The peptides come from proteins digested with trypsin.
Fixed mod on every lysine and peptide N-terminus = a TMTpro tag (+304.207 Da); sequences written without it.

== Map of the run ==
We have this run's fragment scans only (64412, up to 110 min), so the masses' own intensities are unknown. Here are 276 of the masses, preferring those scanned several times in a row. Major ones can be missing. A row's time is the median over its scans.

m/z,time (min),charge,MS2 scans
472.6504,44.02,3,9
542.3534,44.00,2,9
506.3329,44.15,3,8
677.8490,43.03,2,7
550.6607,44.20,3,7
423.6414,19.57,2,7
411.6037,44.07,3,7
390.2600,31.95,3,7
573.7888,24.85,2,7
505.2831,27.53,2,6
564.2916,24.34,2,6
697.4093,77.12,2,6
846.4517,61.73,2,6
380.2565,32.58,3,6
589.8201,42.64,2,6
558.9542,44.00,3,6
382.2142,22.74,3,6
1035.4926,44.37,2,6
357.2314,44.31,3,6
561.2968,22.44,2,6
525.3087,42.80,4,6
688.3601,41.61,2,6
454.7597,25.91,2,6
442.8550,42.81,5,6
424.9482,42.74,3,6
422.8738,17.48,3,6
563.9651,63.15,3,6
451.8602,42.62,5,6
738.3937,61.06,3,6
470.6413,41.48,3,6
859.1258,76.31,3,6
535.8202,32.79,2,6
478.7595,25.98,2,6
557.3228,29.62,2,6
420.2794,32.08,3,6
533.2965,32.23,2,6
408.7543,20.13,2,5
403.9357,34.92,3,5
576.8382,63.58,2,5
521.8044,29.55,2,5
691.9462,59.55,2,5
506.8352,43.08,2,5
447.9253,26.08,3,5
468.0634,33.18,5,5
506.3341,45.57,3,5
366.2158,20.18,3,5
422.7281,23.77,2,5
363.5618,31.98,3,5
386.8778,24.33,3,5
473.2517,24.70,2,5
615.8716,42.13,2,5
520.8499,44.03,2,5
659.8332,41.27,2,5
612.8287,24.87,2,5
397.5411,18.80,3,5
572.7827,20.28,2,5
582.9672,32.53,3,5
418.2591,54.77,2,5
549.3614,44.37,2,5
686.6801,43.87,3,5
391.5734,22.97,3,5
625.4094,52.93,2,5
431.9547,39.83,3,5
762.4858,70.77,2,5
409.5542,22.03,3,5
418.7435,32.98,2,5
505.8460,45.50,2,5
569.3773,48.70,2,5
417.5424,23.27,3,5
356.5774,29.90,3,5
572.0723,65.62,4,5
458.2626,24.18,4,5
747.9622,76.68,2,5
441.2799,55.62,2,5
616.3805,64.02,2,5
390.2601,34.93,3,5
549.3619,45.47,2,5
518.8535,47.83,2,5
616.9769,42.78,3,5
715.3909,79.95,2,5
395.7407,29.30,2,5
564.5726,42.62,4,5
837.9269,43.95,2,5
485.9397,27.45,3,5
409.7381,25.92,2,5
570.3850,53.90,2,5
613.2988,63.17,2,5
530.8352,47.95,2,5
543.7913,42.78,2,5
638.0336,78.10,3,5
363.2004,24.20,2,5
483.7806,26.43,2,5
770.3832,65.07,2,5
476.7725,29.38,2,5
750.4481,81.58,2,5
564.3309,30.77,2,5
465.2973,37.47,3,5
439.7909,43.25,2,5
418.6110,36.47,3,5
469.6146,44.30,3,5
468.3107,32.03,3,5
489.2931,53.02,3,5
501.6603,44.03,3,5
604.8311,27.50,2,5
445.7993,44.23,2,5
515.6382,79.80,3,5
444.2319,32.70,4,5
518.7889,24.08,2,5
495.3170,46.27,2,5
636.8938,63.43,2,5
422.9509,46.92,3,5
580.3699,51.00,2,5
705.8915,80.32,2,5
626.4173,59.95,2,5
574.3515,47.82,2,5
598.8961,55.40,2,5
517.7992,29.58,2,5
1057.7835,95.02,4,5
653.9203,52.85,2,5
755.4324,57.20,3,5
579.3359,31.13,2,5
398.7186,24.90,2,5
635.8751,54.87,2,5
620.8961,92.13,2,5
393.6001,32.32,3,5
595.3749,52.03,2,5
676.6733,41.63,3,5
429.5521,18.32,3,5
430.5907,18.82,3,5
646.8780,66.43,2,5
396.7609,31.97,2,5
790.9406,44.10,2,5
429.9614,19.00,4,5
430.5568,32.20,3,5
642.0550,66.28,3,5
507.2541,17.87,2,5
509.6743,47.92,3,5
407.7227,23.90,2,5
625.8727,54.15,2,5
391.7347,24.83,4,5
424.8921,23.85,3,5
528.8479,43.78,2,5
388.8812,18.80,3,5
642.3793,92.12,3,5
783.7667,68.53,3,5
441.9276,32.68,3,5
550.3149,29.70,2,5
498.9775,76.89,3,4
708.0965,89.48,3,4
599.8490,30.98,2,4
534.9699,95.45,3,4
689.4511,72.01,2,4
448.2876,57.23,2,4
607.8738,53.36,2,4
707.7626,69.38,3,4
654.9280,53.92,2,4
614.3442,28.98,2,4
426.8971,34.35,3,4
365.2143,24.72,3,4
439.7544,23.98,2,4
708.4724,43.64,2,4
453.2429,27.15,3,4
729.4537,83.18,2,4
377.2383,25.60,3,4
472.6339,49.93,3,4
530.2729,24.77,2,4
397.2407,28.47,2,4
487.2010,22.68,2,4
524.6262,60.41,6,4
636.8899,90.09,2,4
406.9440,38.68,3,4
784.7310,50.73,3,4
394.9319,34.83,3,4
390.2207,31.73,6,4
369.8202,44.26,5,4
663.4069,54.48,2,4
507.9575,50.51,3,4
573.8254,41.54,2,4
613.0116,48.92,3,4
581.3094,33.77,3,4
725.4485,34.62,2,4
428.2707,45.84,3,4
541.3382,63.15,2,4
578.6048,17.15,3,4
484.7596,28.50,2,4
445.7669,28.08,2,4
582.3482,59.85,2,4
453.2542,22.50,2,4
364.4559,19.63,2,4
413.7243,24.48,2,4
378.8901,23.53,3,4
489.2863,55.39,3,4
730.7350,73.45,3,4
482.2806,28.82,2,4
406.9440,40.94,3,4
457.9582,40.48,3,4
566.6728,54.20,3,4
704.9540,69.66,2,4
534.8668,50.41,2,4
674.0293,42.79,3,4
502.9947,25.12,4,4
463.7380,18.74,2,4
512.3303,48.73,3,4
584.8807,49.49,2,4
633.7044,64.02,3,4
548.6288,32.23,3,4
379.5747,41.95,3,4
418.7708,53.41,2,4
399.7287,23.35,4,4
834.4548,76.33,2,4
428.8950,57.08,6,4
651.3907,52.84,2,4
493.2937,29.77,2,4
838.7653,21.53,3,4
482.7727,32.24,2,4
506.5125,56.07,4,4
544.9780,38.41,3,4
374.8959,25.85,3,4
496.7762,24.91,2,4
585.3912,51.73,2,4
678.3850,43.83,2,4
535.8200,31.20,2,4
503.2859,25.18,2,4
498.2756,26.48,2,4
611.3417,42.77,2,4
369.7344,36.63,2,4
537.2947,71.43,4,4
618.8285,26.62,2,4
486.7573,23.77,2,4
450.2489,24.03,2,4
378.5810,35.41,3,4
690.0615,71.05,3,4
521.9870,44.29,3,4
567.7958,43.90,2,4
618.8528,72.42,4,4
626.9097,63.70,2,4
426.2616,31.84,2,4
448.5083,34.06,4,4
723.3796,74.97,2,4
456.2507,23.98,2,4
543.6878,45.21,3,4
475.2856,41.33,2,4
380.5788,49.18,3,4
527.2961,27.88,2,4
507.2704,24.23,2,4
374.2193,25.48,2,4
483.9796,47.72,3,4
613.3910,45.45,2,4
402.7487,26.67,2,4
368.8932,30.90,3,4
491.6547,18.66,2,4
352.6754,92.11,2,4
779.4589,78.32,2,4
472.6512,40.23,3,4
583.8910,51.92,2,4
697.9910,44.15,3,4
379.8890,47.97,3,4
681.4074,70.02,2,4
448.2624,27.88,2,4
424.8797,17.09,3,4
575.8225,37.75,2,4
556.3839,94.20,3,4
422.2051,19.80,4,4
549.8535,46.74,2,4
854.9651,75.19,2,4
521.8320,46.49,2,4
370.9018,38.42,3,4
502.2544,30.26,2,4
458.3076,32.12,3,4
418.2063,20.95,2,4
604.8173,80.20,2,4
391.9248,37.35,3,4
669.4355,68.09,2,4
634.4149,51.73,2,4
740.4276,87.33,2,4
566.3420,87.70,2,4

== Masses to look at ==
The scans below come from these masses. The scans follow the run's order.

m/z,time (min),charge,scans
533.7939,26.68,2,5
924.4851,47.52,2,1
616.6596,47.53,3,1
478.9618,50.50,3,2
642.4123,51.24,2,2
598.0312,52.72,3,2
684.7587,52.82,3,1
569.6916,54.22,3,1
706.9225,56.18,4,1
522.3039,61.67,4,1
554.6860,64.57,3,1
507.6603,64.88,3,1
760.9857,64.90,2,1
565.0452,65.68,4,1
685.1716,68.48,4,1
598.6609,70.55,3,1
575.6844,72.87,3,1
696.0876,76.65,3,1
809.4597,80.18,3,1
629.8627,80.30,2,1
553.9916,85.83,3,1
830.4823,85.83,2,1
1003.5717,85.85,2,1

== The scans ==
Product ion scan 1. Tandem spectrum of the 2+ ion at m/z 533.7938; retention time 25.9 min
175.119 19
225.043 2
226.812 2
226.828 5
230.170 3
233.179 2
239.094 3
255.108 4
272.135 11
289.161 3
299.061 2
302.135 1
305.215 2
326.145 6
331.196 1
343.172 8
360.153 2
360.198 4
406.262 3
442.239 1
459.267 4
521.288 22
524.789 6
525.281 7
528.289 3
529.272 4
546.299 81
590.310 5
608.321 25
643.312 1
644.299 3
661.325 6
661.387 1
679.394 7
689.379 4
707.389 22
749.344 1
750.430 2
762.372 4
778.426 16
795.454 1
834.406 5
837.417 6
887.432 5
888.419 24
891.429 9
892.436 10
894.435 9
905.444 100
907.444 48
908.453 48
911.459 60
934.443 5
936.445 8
Shortlist: {"TDSVANR": "99%"}
Matched peaks: 546.299 y5; 608.321 b3; 707.389 b4; 521.288 b2; 175.119 y1; 778.426 b5; 272.135 y2-NH3; 343.172 y3-NH3; 525.281 parent-NH3²⁺; 679.394 a4; 661.325 y6; 524.789 parent-H2O²⁺; 590.310 b3-H2O; 529.272 y5-NH3; 360.198 y3; 689.379 b4-H2O; 459.267 y4; 528.289 y5-H2O; 289.161 y2; 406.262 b1; 644.299 y6-NH3; 305.215 cleaved tag; 750.430 a5; 442.239 y4-NH3; 643.312 y6-H2O; 302.135 int. DSV

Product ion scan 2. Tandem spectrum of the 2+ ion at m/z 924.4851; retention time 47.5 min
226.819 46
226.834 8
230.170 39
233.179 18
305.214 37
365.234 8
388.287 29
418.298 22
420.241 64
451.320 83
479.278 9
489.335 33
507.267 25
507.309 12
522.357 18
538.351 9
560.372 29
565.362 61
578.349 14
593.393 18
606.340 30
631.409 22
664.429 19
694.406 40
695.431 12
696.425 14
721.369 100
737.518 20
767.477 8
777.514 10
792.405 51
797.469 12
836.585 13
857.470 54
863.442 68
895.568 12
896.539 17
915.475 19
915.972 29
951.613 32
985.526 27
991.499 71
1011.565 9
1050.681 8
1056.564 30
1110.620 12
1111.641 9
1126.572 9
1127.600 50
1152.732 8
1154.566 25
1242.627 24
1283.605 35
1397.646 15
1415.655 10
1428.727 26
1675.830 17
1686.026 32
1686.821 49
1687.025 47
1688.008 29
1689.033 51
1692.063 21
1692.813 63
Shortlist: {"DSVDAAQYENK": "99%"}
Matched peaks: 721.369 b4; 451.320 y1; 991.499 b7; 863.442 b6; 420.241 b1; 565.362 y2; 857.470 y4; 792.405 b5; 1127.600 y7; 694.406 y3; 305.214 cleaved tag; 1283.605 b9; 606.340 b3; 1056.564 y6; 915.972 parent-NH3²⁺; 985.526 y5; 1428.727 y10; 1154.566 b8; 507.267 b2; 1242.627 y8; 915.475 parent-H2O²⁺; 1397.646 b10; 578.349 a3; 1126.572 a8; 479.278 a2
Another precursor seems to contribute: KVDVTGTSK [z=2] - 538.351 y2; 696.425 y4; 797.469 y5; 836.585 b2; 896.539 y6; 951.613 b3; 1011.565 y7; 1050.681 b4

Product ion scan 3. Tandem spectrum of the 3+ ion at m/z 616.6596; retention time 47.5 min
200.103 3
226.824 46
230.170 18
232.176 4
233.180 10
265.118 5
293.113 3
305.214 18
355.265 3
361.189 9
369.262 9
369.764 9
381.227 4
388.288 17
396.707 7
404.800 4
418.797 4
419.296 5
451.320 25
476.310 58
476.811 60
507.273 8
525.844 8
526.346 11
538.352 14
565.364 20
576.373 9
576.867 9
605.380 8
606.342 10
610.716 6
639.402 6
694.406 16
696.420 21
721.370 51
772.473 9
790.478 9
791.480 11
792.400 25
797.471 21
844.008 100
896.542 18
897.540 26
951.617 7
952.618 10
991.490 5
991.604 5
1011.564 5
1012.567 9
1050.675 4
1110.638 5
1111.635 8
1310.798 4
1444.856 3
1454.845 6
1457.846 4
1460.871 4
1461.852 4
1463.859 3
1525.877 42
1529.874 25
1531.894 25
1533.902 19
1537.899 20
Shortlist: {"DSVDASQFENK": "80%", "DSVDAAQYENK": "10%"}
Matched peaks for the first candidate: 721.370 b4; 792.400 b5; 451.320 y1; 565.364 y2; 305.214 cleaved tag; 694.406 y3; 606.342 b3; 507.273 b2

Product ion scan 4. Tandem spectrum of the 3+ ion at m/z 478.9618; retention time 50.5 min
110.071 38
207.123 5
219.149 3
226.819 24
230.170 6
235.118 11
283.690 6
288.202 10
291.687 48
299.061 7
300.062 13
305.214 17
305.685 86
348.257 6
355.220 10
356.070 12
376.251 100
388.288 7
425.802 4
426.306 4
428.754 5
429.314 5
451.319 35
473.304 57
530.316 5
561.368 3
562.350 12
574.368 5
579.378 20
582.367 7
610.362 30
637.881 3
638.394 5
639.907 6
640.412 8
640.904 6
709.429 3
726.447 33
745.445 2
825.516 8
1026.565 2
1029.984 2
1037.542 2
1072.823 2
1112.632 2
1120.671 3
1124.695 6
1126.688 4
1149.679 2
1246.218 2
Shortlist: {"APHVFQK": "99%"}
Matched peaks: 376.251 b1; 305.685 b3²⁺; 473.304 b2; 110.071 imm. H; 451.319 y1; 726.447 y3; 610.362 b3; 579.378 y2; 305.214 cleaved tag; 562.350 y2-NH3; 235.118 int. PH; 355.220 b4²⁺; 825.516 y4; 582.367 a3; 348.257 a1; 530.316 y6²⁺; 428.754 b5²⁺; 207.123 int. PH-CO; 561.368 y2-H2O; 709.429 b4

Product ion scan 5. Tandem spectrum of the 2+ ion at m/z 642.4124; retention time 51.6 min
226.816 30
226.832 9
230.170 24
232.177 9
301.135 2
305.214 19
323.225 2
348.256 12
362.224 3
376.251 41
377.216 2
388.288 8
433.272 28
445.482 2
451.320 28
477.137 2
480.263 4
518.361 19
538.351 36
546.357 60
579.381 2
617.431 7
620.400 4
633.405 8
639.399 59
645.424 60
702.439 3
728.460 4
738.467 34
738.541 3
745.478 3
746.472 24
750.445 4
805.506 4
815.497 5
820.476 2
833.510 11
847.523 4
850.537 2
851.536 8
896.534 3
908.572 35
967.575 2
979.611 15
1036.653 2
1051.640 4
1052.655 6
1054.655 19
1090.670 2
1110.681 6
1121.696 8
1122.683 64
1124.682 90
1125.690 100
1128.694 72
Shortlist: {"AGLVTSK": "99%"}
Matched peaks: 645.424 b4; 546.357 b3; 639.399 y3; 376.251 b1; 538.351 y2; 908.572 y6; 738.467 y4; 451.320 y1; 433.272 b2; 746.472 b5; 305.214 cleaved tag; 518.361 a3; 348.256 a1; 833.510 b6; 633.405 parent-H2O²⁺; 617.431 a4; 815.497 b6-H2O; 728.460 b5-H2O; 805.506 a6

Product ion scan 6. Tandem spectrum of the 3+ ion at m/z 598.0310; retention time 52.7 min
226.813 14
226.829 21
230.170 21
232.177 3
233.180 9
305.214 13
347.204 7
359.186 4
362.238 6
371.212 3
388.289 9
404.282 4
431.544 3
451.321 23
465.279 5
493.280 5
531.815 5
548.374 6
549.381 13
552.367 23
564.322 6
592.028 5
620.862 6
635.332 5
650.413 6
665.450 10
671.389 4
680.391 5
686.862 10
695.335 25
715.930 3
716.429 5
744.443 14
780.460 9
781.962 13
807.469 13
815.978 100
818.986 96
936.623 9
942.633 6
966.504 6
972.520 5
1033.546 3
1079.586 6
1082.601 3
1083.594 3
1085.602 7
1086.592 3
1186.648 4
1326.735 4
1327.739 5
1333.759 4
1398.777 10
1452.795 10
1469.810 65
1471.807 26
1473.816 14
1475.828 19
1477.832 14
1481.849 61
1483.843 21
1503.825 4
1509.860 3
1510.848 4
Shortlist: {"GMSDKLTK": "99%"}
Matched peaks: 695.335 b4; 552.367 y2; 451.321 y1; 549.381 y4²⁺; 305.214 cleaved tag; 665.450 y3; 564.322 b5²⁺; 650.413 y6²⁺; 620.862 b6²⁺; 362.238 b1; 493.280 b2; 716.429 y7²⁺+i; 592.028 parent-H2O³⁺; 465.279 a2; 671.389 b7²⁺; 715.930 y7²⁺

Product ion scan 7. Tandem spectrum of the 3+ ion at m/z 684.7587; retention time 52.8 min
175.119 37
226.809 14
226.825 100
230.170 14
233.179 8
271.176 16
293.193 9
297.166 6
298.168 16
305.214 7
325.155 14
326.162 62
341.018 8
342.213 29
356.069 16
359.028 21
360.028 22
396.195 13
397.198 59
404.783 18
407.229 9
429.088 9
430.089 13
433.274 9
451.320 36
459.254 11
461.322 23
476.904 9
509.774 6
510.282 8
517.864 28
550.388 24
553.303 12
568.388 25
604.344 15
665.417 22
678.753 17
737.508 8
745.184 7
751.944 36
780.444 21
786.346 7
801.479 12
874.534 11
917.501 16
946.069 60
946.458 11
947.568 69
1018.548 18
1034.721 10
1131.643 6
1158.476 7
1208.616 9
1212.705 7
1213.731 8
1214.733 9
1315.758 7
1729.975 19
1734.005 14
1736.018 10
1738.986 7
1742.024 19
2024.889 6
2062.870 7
Shortlist: {"KALLTHDDVK": "99%"}
Matched peaks: 751.944 b8²⁺; 451.320 y1; 517.864 b4²⁺; 568.388 b5²⁺; 550.388 y2; 461.322 b3²⁺; 665.417 y3; 780.444 y4; 1018.548 y6; 404.783 b2²⁺; 678.753 parent-H2O³⁺; 917.501 y5; 801.479 b9²⁺; 459.254 y5²⁺; 1034.721 b4; 305.214 cleaved tag; 1315.758 y9; 509.774 y6²⁺

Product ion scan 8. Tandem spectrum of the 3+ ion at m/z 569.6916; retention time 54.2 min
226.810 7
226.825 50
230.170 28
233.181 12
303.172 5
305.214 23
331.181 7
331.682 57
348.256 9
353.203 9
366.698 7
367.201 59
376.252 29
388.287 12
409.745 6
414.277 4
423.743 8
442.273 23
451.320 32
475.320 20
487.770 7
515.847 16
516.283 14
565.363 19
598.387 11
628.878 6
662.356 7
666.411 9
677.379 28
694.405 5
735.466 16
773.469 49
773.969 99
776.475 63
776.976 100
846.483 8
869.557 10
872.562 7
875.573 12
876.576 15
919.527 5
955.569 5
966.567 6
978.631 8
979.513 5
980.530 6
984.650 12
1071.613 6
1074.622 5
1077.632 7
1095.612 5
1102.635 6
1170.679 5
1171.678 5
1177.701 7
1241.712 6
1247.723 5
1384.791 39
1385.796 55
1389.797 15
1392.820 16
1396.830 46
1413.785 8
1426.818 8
Shortlist: {"AVSDKFK": "90%"}
Matched peaks: 451.320 y1; 376.252 b1; 677.379 b4; 305.214 cleaved tag; 475.320 b2; 515.847 y3²⁺; 598.387 y2; 666.411 y6²⁺; 348.256 a1; 628.878 b6²⁺

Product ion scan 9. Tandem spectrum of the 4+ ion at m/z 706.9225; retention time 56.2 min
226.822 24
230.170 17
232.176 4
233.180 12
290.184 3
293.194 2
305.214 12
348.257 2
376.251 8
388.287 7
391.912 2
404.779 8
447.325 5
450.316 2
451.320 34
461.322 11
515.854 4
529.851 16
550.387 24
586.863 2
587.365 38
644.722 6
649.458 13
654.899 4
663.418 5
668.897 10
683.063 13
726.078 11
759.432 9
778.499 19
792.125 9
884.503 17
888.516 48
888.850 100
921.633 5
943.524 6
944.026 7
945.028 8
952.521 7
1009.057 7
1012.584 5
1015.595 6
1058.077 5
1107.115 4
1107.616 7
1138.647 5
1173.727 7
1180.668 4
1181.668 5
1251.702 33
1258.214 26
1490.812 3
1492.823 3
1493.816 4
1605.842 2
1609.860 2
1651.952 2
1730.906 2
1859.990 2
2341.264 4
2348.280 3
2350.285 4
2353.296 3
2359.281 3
Shortlist: {"AKLHDYYKDEVVK": "99%"}
Matched peaks: 587.365 b5²⁺; 451.320 y1; 550.387 y2; 778.499 y4; 529.851 b4²⁺; 683.063 b9³⁺; 649.458 y3; 305.214 cleaved tag; 726.078 b10³⁺; 461.322 b3²⁺; 668.897 b6²⁺; 759.432 int. YYK; 792.125 b12³⁺; 404.779 b2²⁺; 376.251 b1; 1173.727 b5; 1009.057 y11²⁺; 944.026 y10-H2O²⁺+i; 952.521 y10²⁺; 644.722 b8³⁺; 943.524 y10-H2O²⁺; 921.633 b3; 663.418 y6²⁺; 654.899 y6-NH3²⁺; 348.257 a1; 1651.952 y8; 391.912 b5³⁺

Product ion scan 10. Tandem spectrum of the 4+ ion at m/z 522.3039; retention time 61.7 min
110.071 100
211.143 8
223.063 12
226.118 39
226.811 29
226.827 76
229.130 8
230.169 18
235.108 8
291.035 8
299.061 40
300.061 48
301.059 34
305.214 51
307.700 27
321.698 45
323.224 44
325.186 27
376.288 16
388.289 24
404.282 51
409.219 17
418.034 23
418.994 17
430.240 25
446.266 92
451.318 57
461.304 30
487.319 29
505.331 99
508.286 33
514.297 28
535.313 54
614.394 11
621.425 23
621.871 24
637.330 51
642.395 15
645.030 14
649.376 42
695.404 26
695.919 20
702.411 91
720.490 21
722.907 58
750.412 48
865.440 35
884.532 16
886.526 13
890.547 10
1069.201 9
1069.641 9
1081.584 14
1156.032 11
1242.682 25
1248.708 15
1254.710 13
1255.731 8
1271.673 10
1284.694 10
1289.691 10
Shortlist: {"VTHFKDIEVYAR": "99%"}
Matched peaks: 110.071 imm. H; 505.331 b2; 446.266 b6³⁺; 722.907 y9²⁺; 305.214 cleaved tag; 637.330 y5; 404.282 b1; 750.412 y6; 321.698 b3²⁺; 649.376 y8²⁺; 865.440 y7; 508.286 y4; 487.319 b2-H2O; 695.404 int. FKD; 409.219 y3; 376.288 a1; 642.395 b3; 614.394 a3; 229.130 y2-NH3; 235.108 int. YA

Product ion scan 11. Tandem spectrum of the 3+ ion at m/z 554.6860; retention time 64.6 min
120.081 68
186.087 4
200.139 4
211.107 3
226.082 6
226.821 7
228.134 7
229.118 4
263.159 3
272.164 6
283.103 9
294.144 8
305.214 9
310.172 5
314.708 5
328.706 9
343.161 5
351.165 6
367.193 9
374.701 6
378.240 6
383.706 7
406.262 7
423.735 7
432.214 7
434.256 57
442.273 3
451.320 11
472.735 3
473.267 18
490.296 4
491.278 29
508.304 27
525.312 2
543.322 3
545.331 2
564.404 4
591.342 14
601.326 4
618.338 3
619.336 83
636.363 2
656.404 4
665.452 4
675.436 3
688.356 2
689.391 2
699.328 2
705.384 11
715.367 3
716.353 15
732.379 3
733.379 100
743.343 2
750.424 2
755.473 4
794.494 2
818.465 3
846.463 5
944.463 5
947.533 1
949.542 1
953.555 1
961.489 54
Shortlist: {"HTLVLETIK": "90%"}
Matched peaks: 451.320 y1; 305.214 cleaved tag; 328.706 b3²⁺; 378.240 b4²⁺; 272.164 b2²⁺; 490.296 b6-H2O²⁺; 656.404 b3; 564.404 y2; 755.473 b4; 665.452 y3; 543.322 b2; 263.159 b2-H2O²⁺; 442.273 b1; 794.494 y4; 525.312 b2-H2O

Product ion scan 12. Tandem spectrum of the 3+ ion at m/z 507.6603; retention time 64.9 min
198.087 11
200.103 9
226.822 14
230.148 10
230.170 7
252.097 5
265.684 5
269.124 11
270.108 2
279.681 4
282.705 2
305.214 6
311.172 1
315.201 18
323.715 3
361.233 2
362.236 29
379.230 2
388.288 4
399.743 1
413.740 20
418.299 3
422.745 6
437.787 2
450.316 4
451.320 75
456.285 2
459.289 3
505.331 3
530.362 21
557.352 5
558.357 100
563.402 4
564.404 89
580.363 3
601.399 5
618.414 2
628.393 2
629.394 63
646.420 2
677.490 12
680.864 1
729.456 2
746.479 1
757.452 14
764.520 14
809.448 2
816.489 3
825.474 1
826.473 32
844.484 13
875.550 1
Shortlist: {"GPVAQSILK": "80%", "GPVAQSIIK": "15%"}
Matched peaks for the first candidate: 558.357 b3; 564.404 y2; 451.320 y1; 629.394 b4; 826.473 b6-H2O; 362.236 b1; 530.362 a3; 764.520 y4; 757.452 b5; 844.484 b6; 677.490 y3; 200.103 int. AQ; 305.214 cleaved tag; 601.399 a4; 459.289 b2; 816.489 a6; 282.705 y2²⁺; 729.456 a5; 437.787 y5-H2O²⁺; 875.550 y5-NH3

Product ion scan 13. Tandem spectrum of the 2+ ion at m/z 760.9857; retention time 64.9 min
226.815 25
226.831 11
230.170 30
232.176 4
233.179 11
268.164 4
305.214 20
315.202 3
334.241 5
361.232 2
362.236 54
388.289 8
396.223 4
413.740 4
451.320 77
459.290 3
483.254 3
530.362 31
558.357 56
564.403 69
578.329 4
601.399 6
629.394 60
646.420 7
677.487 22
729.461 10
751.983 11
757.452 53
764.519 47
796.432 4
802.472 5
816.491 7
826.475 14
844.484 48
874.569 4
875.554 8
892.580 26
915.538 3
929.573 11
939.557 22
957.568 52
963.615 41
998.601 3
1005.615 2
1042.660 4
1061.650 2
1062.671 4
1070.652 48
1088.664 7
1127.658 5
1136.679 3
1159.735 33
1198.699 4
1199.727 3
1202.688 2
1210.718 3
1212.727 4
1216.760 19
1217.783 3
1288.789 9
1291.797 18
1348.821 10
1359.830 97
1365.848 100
Shortlist: {"GPVAQSILK": "80%", "GPVAQSIIK": "15%"}
Matched peaks for the first candidate: 451.320 y1; 564.403 y2; 629.394 b4; 558.357 b3; 362.236 b1; 757.452 b5; 957.568 b7; 844.484 b6; 1070.652 b8; 764.519 y4; 963.615 y6; 1159.735 y8; 530.362 a3; 892.580 y5; 677.487 y3; 939.557 b7-H2O; 305.214 cleaved tag; 826.475 b6-H2O; 929.573 a7; 751.983 parent-H2O²⁺; 729.461 a5; 875.554 y5-NH3; 816.491 a6; 601.399 a4; 334.241 a1; 396.223 int. PVAQ; 1042.660 a8; 874.569 y5-H2O; 268.164 int. PVA; 483.254 int. PVAQS; 459.290 b2

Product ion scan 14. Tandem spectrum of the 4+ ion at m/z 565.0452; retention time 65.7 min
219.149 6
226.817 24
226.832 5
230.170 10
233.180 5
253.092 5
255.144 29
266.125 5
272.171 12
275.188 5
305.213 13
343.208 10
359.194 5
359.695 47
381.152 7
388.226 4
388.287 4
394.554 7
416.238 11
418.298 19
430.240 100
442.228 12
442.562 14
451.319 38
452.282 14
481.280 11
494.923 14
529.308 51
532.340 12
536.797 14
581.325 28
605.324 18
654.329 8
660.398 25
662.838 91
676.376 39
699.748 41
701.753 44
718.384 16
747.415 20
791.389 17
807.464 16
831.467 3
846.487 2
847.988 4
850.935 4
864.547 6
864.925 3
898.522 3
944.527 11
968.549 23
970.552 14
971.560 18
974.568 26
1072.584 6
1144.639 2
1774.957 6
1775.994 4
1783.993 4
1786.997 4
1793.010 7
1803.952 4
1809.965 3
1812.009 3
Shortlist: {"LNQFHQHDWAFVSAPR": "99%"}
Matched peaks: 430.240 y4; 662.838 b8²⁺; 529.308 y5; 676.376 y6; 255.144 y2-NH3; 660.398 b3; 747.415 y7; 418.298 b1; 605.324 b7²⁺; 791.389 b10²⁺; 807.464 b4; 442.562 b8³⁺+i; 536.797 b6²⁺; 305.213 cleaved tag; 272.171 y2; 442.228 b8³⁺; 532.340 b2; 944.527 b5; 343.208 y3; 654.329 b8-NH3²⁺; 381.152 int. QHD; 1072.584 b6; 266.125 int. HQ; 253.092 int. HD; 864.925 b11²⁺

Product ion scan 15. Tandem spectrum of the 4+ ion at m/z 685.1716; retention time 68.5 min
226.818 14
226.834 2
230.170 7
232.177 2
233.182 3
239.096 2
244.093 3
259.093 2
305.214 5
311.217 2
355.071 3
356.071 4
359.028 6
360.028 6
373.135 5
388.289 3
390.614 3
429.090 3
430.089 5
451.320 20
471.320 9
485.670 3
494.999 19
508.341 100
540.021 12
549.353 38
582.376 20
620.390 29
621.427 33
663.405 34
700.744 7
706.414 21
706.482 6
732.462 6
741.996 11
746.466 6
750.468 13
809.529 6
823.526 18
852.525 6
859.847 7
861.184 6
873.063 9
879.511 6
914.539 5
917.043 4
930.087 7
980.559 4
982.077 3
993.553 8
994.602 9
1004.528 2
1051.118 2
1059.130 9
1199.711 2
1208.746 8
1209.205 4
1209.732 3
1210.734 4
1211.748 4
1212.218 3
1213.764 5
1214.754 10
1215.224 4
Shortlist: {"KKIEAYVNEEIGK": "99%"}
Matched peaks: 508.341 y2; 549.353 b6³⁺; 663.405 b9³⁺; 621.427 y3; 620.390 b8³⁺; 706.414 b10³⁺; 582.376 b7³⁺; 451.320 y1; 494.999 b5³⁺; 823.526 b6²⁺; 750.468 y4; 741.996 b5²⁺; 471.320 b4³⁺; 873.063 b7²⁺; 1059.130 b10²⁺; 994.602 b9²⁺; 993.553 y6; 930.087 b8²⁺; 706.482 b4²⁺; 879.511 y5; 732.462 y4-H2O; 305.214 cleaved tag; 373.135 int. NEE; 390.614 b2³⁺; 244.093 int. NE; 311.217 y3²⁺; 259.093 int. EE

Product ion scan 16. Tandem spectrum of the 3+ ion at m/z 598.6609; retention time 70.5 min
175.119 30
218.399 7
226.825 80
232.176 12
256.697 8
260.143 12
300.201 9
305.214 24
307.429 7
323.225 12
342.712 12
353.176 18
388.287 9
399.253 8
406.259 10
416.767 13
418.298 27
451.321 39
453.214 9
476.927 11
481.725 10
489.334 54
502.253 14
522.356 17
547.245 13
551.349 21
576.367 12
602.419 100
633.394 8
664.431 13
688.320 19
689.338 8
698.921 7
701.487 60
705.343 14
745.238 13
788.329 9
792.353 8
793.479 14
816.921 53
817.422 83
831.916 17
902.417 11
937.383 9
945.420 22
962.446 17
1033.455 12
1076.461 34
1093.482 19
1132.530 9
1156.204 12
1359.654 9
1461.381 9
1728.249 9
Shortlist: {"LALVMGAEGEGMRR": "99%"}
Matched peaks: 602.419 b3; 701.487 b4; 489.334 b2; 1076.461 y10-NH3; 175.119 y1; 418.298 b1; 305.214 cleaved tag; 945.420 y9-NH3; 1093.482 y10; 688.320 y6-NH3; 353.176 y6²⁺; 962.446 y9; 502.253 y4-NH3; 705.343 y6; 547.245 y10²⁺; 260.143 y4²⁺; 481.725 y9²⁺; 1359.654 y13-NH3; 453.214 y8²⁺

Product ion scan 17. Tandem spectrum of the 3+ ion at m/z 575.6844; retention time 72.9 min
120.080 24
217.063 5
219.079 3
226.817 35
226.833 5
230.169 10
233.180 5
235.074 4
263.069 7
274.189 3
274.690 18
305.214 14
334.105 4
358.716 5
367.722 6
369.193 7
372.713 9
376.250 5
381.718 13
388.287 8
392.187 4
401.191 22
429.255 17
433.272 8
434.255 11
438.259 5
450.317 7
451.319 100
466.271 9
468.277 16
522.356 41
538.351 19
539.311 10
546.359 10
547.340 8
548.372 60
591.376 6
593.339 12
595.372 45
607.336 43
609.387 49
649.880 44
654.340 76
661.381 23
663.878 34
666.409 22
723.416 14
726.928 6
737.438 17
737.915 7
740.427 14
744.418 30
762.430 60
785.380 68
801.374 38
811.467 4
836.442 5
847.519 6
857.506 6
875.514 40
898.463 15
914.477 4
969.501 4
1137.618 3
Shortlist: {"AGIDTIIAAGSK": "99%"}
Matched peaks: 451.319 y1; 762.430 b5; 595.372 y3; 875.514 b6; 744.418 b5-H2O; 661.381 b4; 666.409 y4; 538.351 y2; 305.214 cleaved tag; 546.359 b3; 433.272 b2; 847.519 a6; 857.506 b6-H2O; 376.250 b1

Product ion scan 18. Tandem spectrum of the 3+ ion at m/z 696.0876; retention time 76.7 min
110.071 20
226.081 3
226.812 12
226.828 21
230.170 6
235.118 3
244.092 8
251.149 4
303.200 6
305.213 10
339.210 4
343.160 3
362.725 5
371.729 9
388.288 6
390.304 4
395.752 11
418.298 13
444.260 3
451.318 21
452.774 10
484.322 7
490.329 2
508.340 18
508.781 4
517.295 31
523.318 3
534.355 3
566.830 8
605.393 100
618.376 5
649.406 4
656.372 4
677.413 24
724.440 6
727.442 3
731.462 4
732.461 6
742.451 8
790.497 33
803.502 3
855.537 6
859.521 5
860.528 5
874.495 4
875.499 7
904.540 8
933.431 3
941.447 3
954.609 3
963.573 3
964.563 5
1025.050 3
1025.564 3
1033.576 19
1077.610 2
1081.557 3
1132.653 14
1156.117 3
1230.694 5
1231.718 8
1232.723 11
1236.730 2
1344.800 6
Shortlist: {"ISTAINEVVLHPGK": "99%"}
Matched peaks: 605.393 y3; 790.497 b5; 677.413 b4; 451.318 y1; 110.071 imm. H; 1033.576 b7; 508.340 y2; 1132.653 b8; 418.298 b1; 1232.723 b9+i; 305.213 cleaved tag; 371.729 y4²⁺; 742.451 y4; 1231.718 b9; 904.540 b6; 244.092 int. NE; 303.200 y3²⁺; 724.440 y4-H2O; 1344.800 b10; 855.537 y5; 390.304 a1; 251.149 int. LH; 954.609 y6; 235.118 int. HP; 226.081 int. NE-H2O; 343.160 int. NEV; 490.329 y2-H2O

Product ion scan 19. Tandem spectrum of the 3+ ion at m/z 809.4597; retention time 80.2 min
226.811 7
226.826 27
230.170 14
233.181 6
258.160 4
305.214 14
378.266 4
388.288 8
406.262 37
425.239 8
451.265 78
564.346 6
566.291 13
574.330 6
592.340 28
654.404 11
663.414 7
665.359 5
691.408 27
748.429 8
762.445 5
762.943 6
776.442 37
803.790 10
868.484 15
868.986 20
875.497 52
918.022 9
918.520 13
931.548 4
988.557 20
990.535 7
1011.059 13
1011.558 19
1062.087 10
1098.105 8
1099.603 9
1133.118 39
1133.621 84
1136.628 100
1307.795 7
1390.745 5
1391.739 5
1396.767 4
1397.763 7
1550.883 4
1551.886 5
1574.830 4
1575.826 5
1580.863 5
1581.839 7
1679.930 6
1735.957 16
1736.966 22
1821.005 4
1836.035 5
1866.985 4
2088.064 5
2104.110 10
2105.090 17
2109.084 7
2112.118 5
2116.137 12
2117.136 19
Shortlist: {"TWVGGANEKPLVDYLR": "99%"}
Matched peaks: 451.265 y3; 875.497 y7; 776.442 b9²⁺; 406.262 b1; 592.340 b2; 691.408 b3; 1736.966 y13+i; 988.557 b13²⁺; 868.986 y13²⁺+i; 1011.558 y15²⁺+i; 1735.957 y13; 868.484 y13²⁺; 305.214 cleaved tag; 918.520 y14²⁺+i; 566.291 y4; 1011.059 y15²⁺; 654.404 y8²⁺; 803.790 parent-NH3³⁺; 918.022 y14²⁺; 425.239 int. PLVD; 748.429 b4; 663.414 a3; 1307.795 y8; 990.535 b7; 564.346 a2; 574.330 b2-H2O; 1551.886 b9; 665.359 y5; 378.266 a1; 1550.883 y10

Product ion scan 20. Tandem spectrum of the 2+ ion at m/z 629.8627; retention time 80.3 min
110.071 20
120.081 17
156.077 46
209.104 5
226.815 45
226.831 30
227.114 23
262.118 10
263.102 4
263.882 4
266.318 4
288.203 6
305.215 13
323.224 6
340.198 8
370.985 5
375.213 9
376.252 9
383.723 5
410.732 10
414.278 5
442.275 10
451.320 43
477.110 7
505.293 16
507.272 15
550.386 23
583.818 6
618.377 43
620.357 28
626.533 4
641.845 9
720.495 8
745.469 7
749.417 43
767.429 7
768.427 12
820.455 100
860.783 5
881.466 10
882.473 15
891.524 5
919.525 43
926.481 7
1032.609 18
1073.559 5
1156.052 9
Shortlist: {"AELMAVLAH": "99%"}
Matched peaks: 820.455 b5; 156.077 y1; 618.377 b3; 749.417 b4; 919.525 b6; 227.114 y2; 110.071 imm. H; 1032.609 b7; 505.293 b2; 305.215 cleaved tag; 376.252 b1; 340.198 y3; 209.104 y2-H2O; 891.524 a6

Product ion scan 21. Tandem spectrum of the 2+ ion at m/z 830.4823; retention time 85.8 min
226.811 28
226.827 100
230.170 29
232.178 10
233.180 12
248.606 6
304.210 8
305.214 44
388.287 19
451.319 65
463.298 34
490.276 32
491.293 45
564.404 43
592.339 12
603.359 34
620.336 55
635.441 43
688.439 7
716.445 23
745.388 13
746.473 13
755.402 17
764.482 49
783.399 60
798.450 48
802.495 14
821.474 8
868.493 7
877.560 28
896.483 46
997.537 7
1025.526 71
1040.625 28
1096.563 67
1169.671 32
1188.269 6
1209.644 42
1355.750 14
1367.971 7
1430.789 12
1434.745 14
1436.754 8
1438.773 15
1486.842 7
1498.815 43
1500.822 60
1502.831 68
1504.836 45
Shortlist: {"WEYLEALK": "99%"}
Matched peaks: 1025.526 b5; 1096.563 b6; 451.319 y1; 783.399 b3; 620.336 b2; 764.482 y4; 896.483 b4; 491.293 b1; 305.214 cleaved tag; 564.404 y2; 635.441 y3; 1209.644 b7; 463.298 a1; 1169.671 y7; 1040.625 y6; 877.560 y5; 755.402 a3; 746.473 y4-H2O; 592.339 a2; 821.474 parent-H2O²⁺; 997.537 a5; 868.493 a4

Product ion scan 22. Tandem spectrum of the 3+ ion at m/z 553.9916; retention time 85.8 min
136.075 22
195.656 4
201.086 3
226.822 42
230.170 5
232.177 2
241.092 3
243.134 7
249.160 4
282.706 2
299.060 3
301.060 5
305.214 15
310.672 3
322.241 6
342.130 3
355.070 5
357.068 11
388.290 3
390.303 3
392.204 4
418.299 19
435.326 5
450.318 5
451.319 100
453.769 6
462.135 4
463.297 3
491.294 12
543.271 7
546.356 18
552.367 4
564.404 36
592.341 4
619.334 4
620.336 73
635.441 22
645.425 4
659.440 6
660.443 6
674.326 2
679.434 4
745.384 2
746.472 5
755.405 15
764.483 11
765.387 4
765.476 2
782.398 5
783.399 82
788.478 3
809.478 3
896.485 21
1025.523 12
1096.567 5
The same neutral mass as scan 21, in a different charge state and at about the same time. Recurring here: that scan's b3, b4, b5, b6, y1, y2, y3 and y4.
Shortlist: {"WEYLEALK": "99%"}
Matched peaks: 451.319 y1; 783.399 b3; 620.336 b2; 564.404 y2; 136.075 imm. Y; 635.441 y3; 896.485 b4; 755.405 a3; 305.214 cleaved tag; 491.294 b1; 1025.523 b5; 764.483 y4; 243.134 int. LE; 1096.567 b6; 746.472 y4-H2O; 765.387 b3-H2O; 592.341 a2; 463.297 a1; 201.086 int. EA; 282.706 y2²⁺

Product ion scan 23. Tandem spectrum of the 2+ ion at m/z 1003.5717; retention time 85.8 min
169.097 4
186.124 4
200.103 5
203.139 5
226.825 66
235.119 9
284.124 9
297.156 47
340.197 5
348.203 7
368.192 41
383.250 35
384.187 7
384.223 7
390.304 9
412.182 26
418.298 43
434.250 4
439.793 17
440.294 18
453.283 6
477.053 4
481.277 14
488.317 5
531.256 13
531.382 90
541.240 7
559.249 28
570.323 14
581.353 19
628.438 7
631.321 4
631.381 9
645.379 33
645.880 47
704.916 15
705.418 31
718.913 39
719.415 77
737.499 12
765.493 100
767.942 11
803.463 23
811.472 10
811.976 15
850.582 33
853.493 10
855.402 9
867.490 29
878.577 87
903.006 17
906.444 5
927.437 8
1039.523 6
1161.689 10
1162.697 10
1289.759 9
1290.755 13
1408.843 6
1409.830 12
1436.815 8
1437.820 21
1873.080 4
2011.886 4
Shortlist: {"LLPHIPADQFPAQALA": "99%"}
Matched peaks: 765.493 b4; 531.382 b2; 878.577 b5; 645.880 b9²⁺+i; 297.156 int. PAQ; 418.298 b1; 368.192 int. PAQA; 718.913 b10²⁺; 850.582 a5; 645.379 b9²⁺; 559.249 int. PADQF; 412.182 int. PADQ; 581.353 b8²⁺; 481.277 int. PAQAL; 570.323 y6; 1290.755 b9+i; 737.499 a4; 1162.697 b8+i; 1161.689 b8; 284.124 int. PAD; 1289.759 b9; 390.304 a1; 1436.815 b10; 348.203 int. LPH; 384.223 y4-H2O; 628.438 b3; 203.139 y2; 631.321 int. PHIPAD

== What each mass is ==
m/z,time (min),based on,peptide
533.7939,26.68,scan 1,TDSVANR
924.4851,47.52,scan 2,DSVDAAQYENK
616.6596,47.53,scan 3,DSVDASQFENK (uncertain)
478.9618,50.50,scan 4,APHVFQK
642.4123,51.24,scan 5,AGLVTSK
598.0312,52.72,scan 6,GMSDKLTK
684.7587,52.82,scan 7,KALLTHDDVK
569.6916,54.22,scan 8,AVSDKFK
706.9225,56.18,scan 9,AKLHDYYKDEVVK
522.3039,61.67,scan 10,VTHFKDIEVYAR
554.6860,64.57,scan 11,HTLVLETIK
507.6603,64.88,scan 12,GPVAQSILK (I or L uncertain)
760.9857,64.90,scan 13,GPVAQSILK (I or L uncertain)
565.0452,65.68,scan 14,LNQFHQHDWAFVSAPR
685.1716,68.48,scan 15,KKIEAYVNEEIGK
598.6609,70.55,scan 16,LALVMGAEGEGMRR
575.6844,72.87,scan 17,AGIDTIIAAGSK
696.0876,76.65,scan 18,ISTAINEVVLHPGK
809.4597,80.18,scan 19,TWVGGANEKPLVDYLR
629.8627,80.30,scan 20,AELMAVLAH
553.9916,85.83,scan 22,WEYLEALK
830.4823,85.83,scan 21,WEYLEALK
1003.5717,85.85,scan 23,LLPHIPADQFPAQALA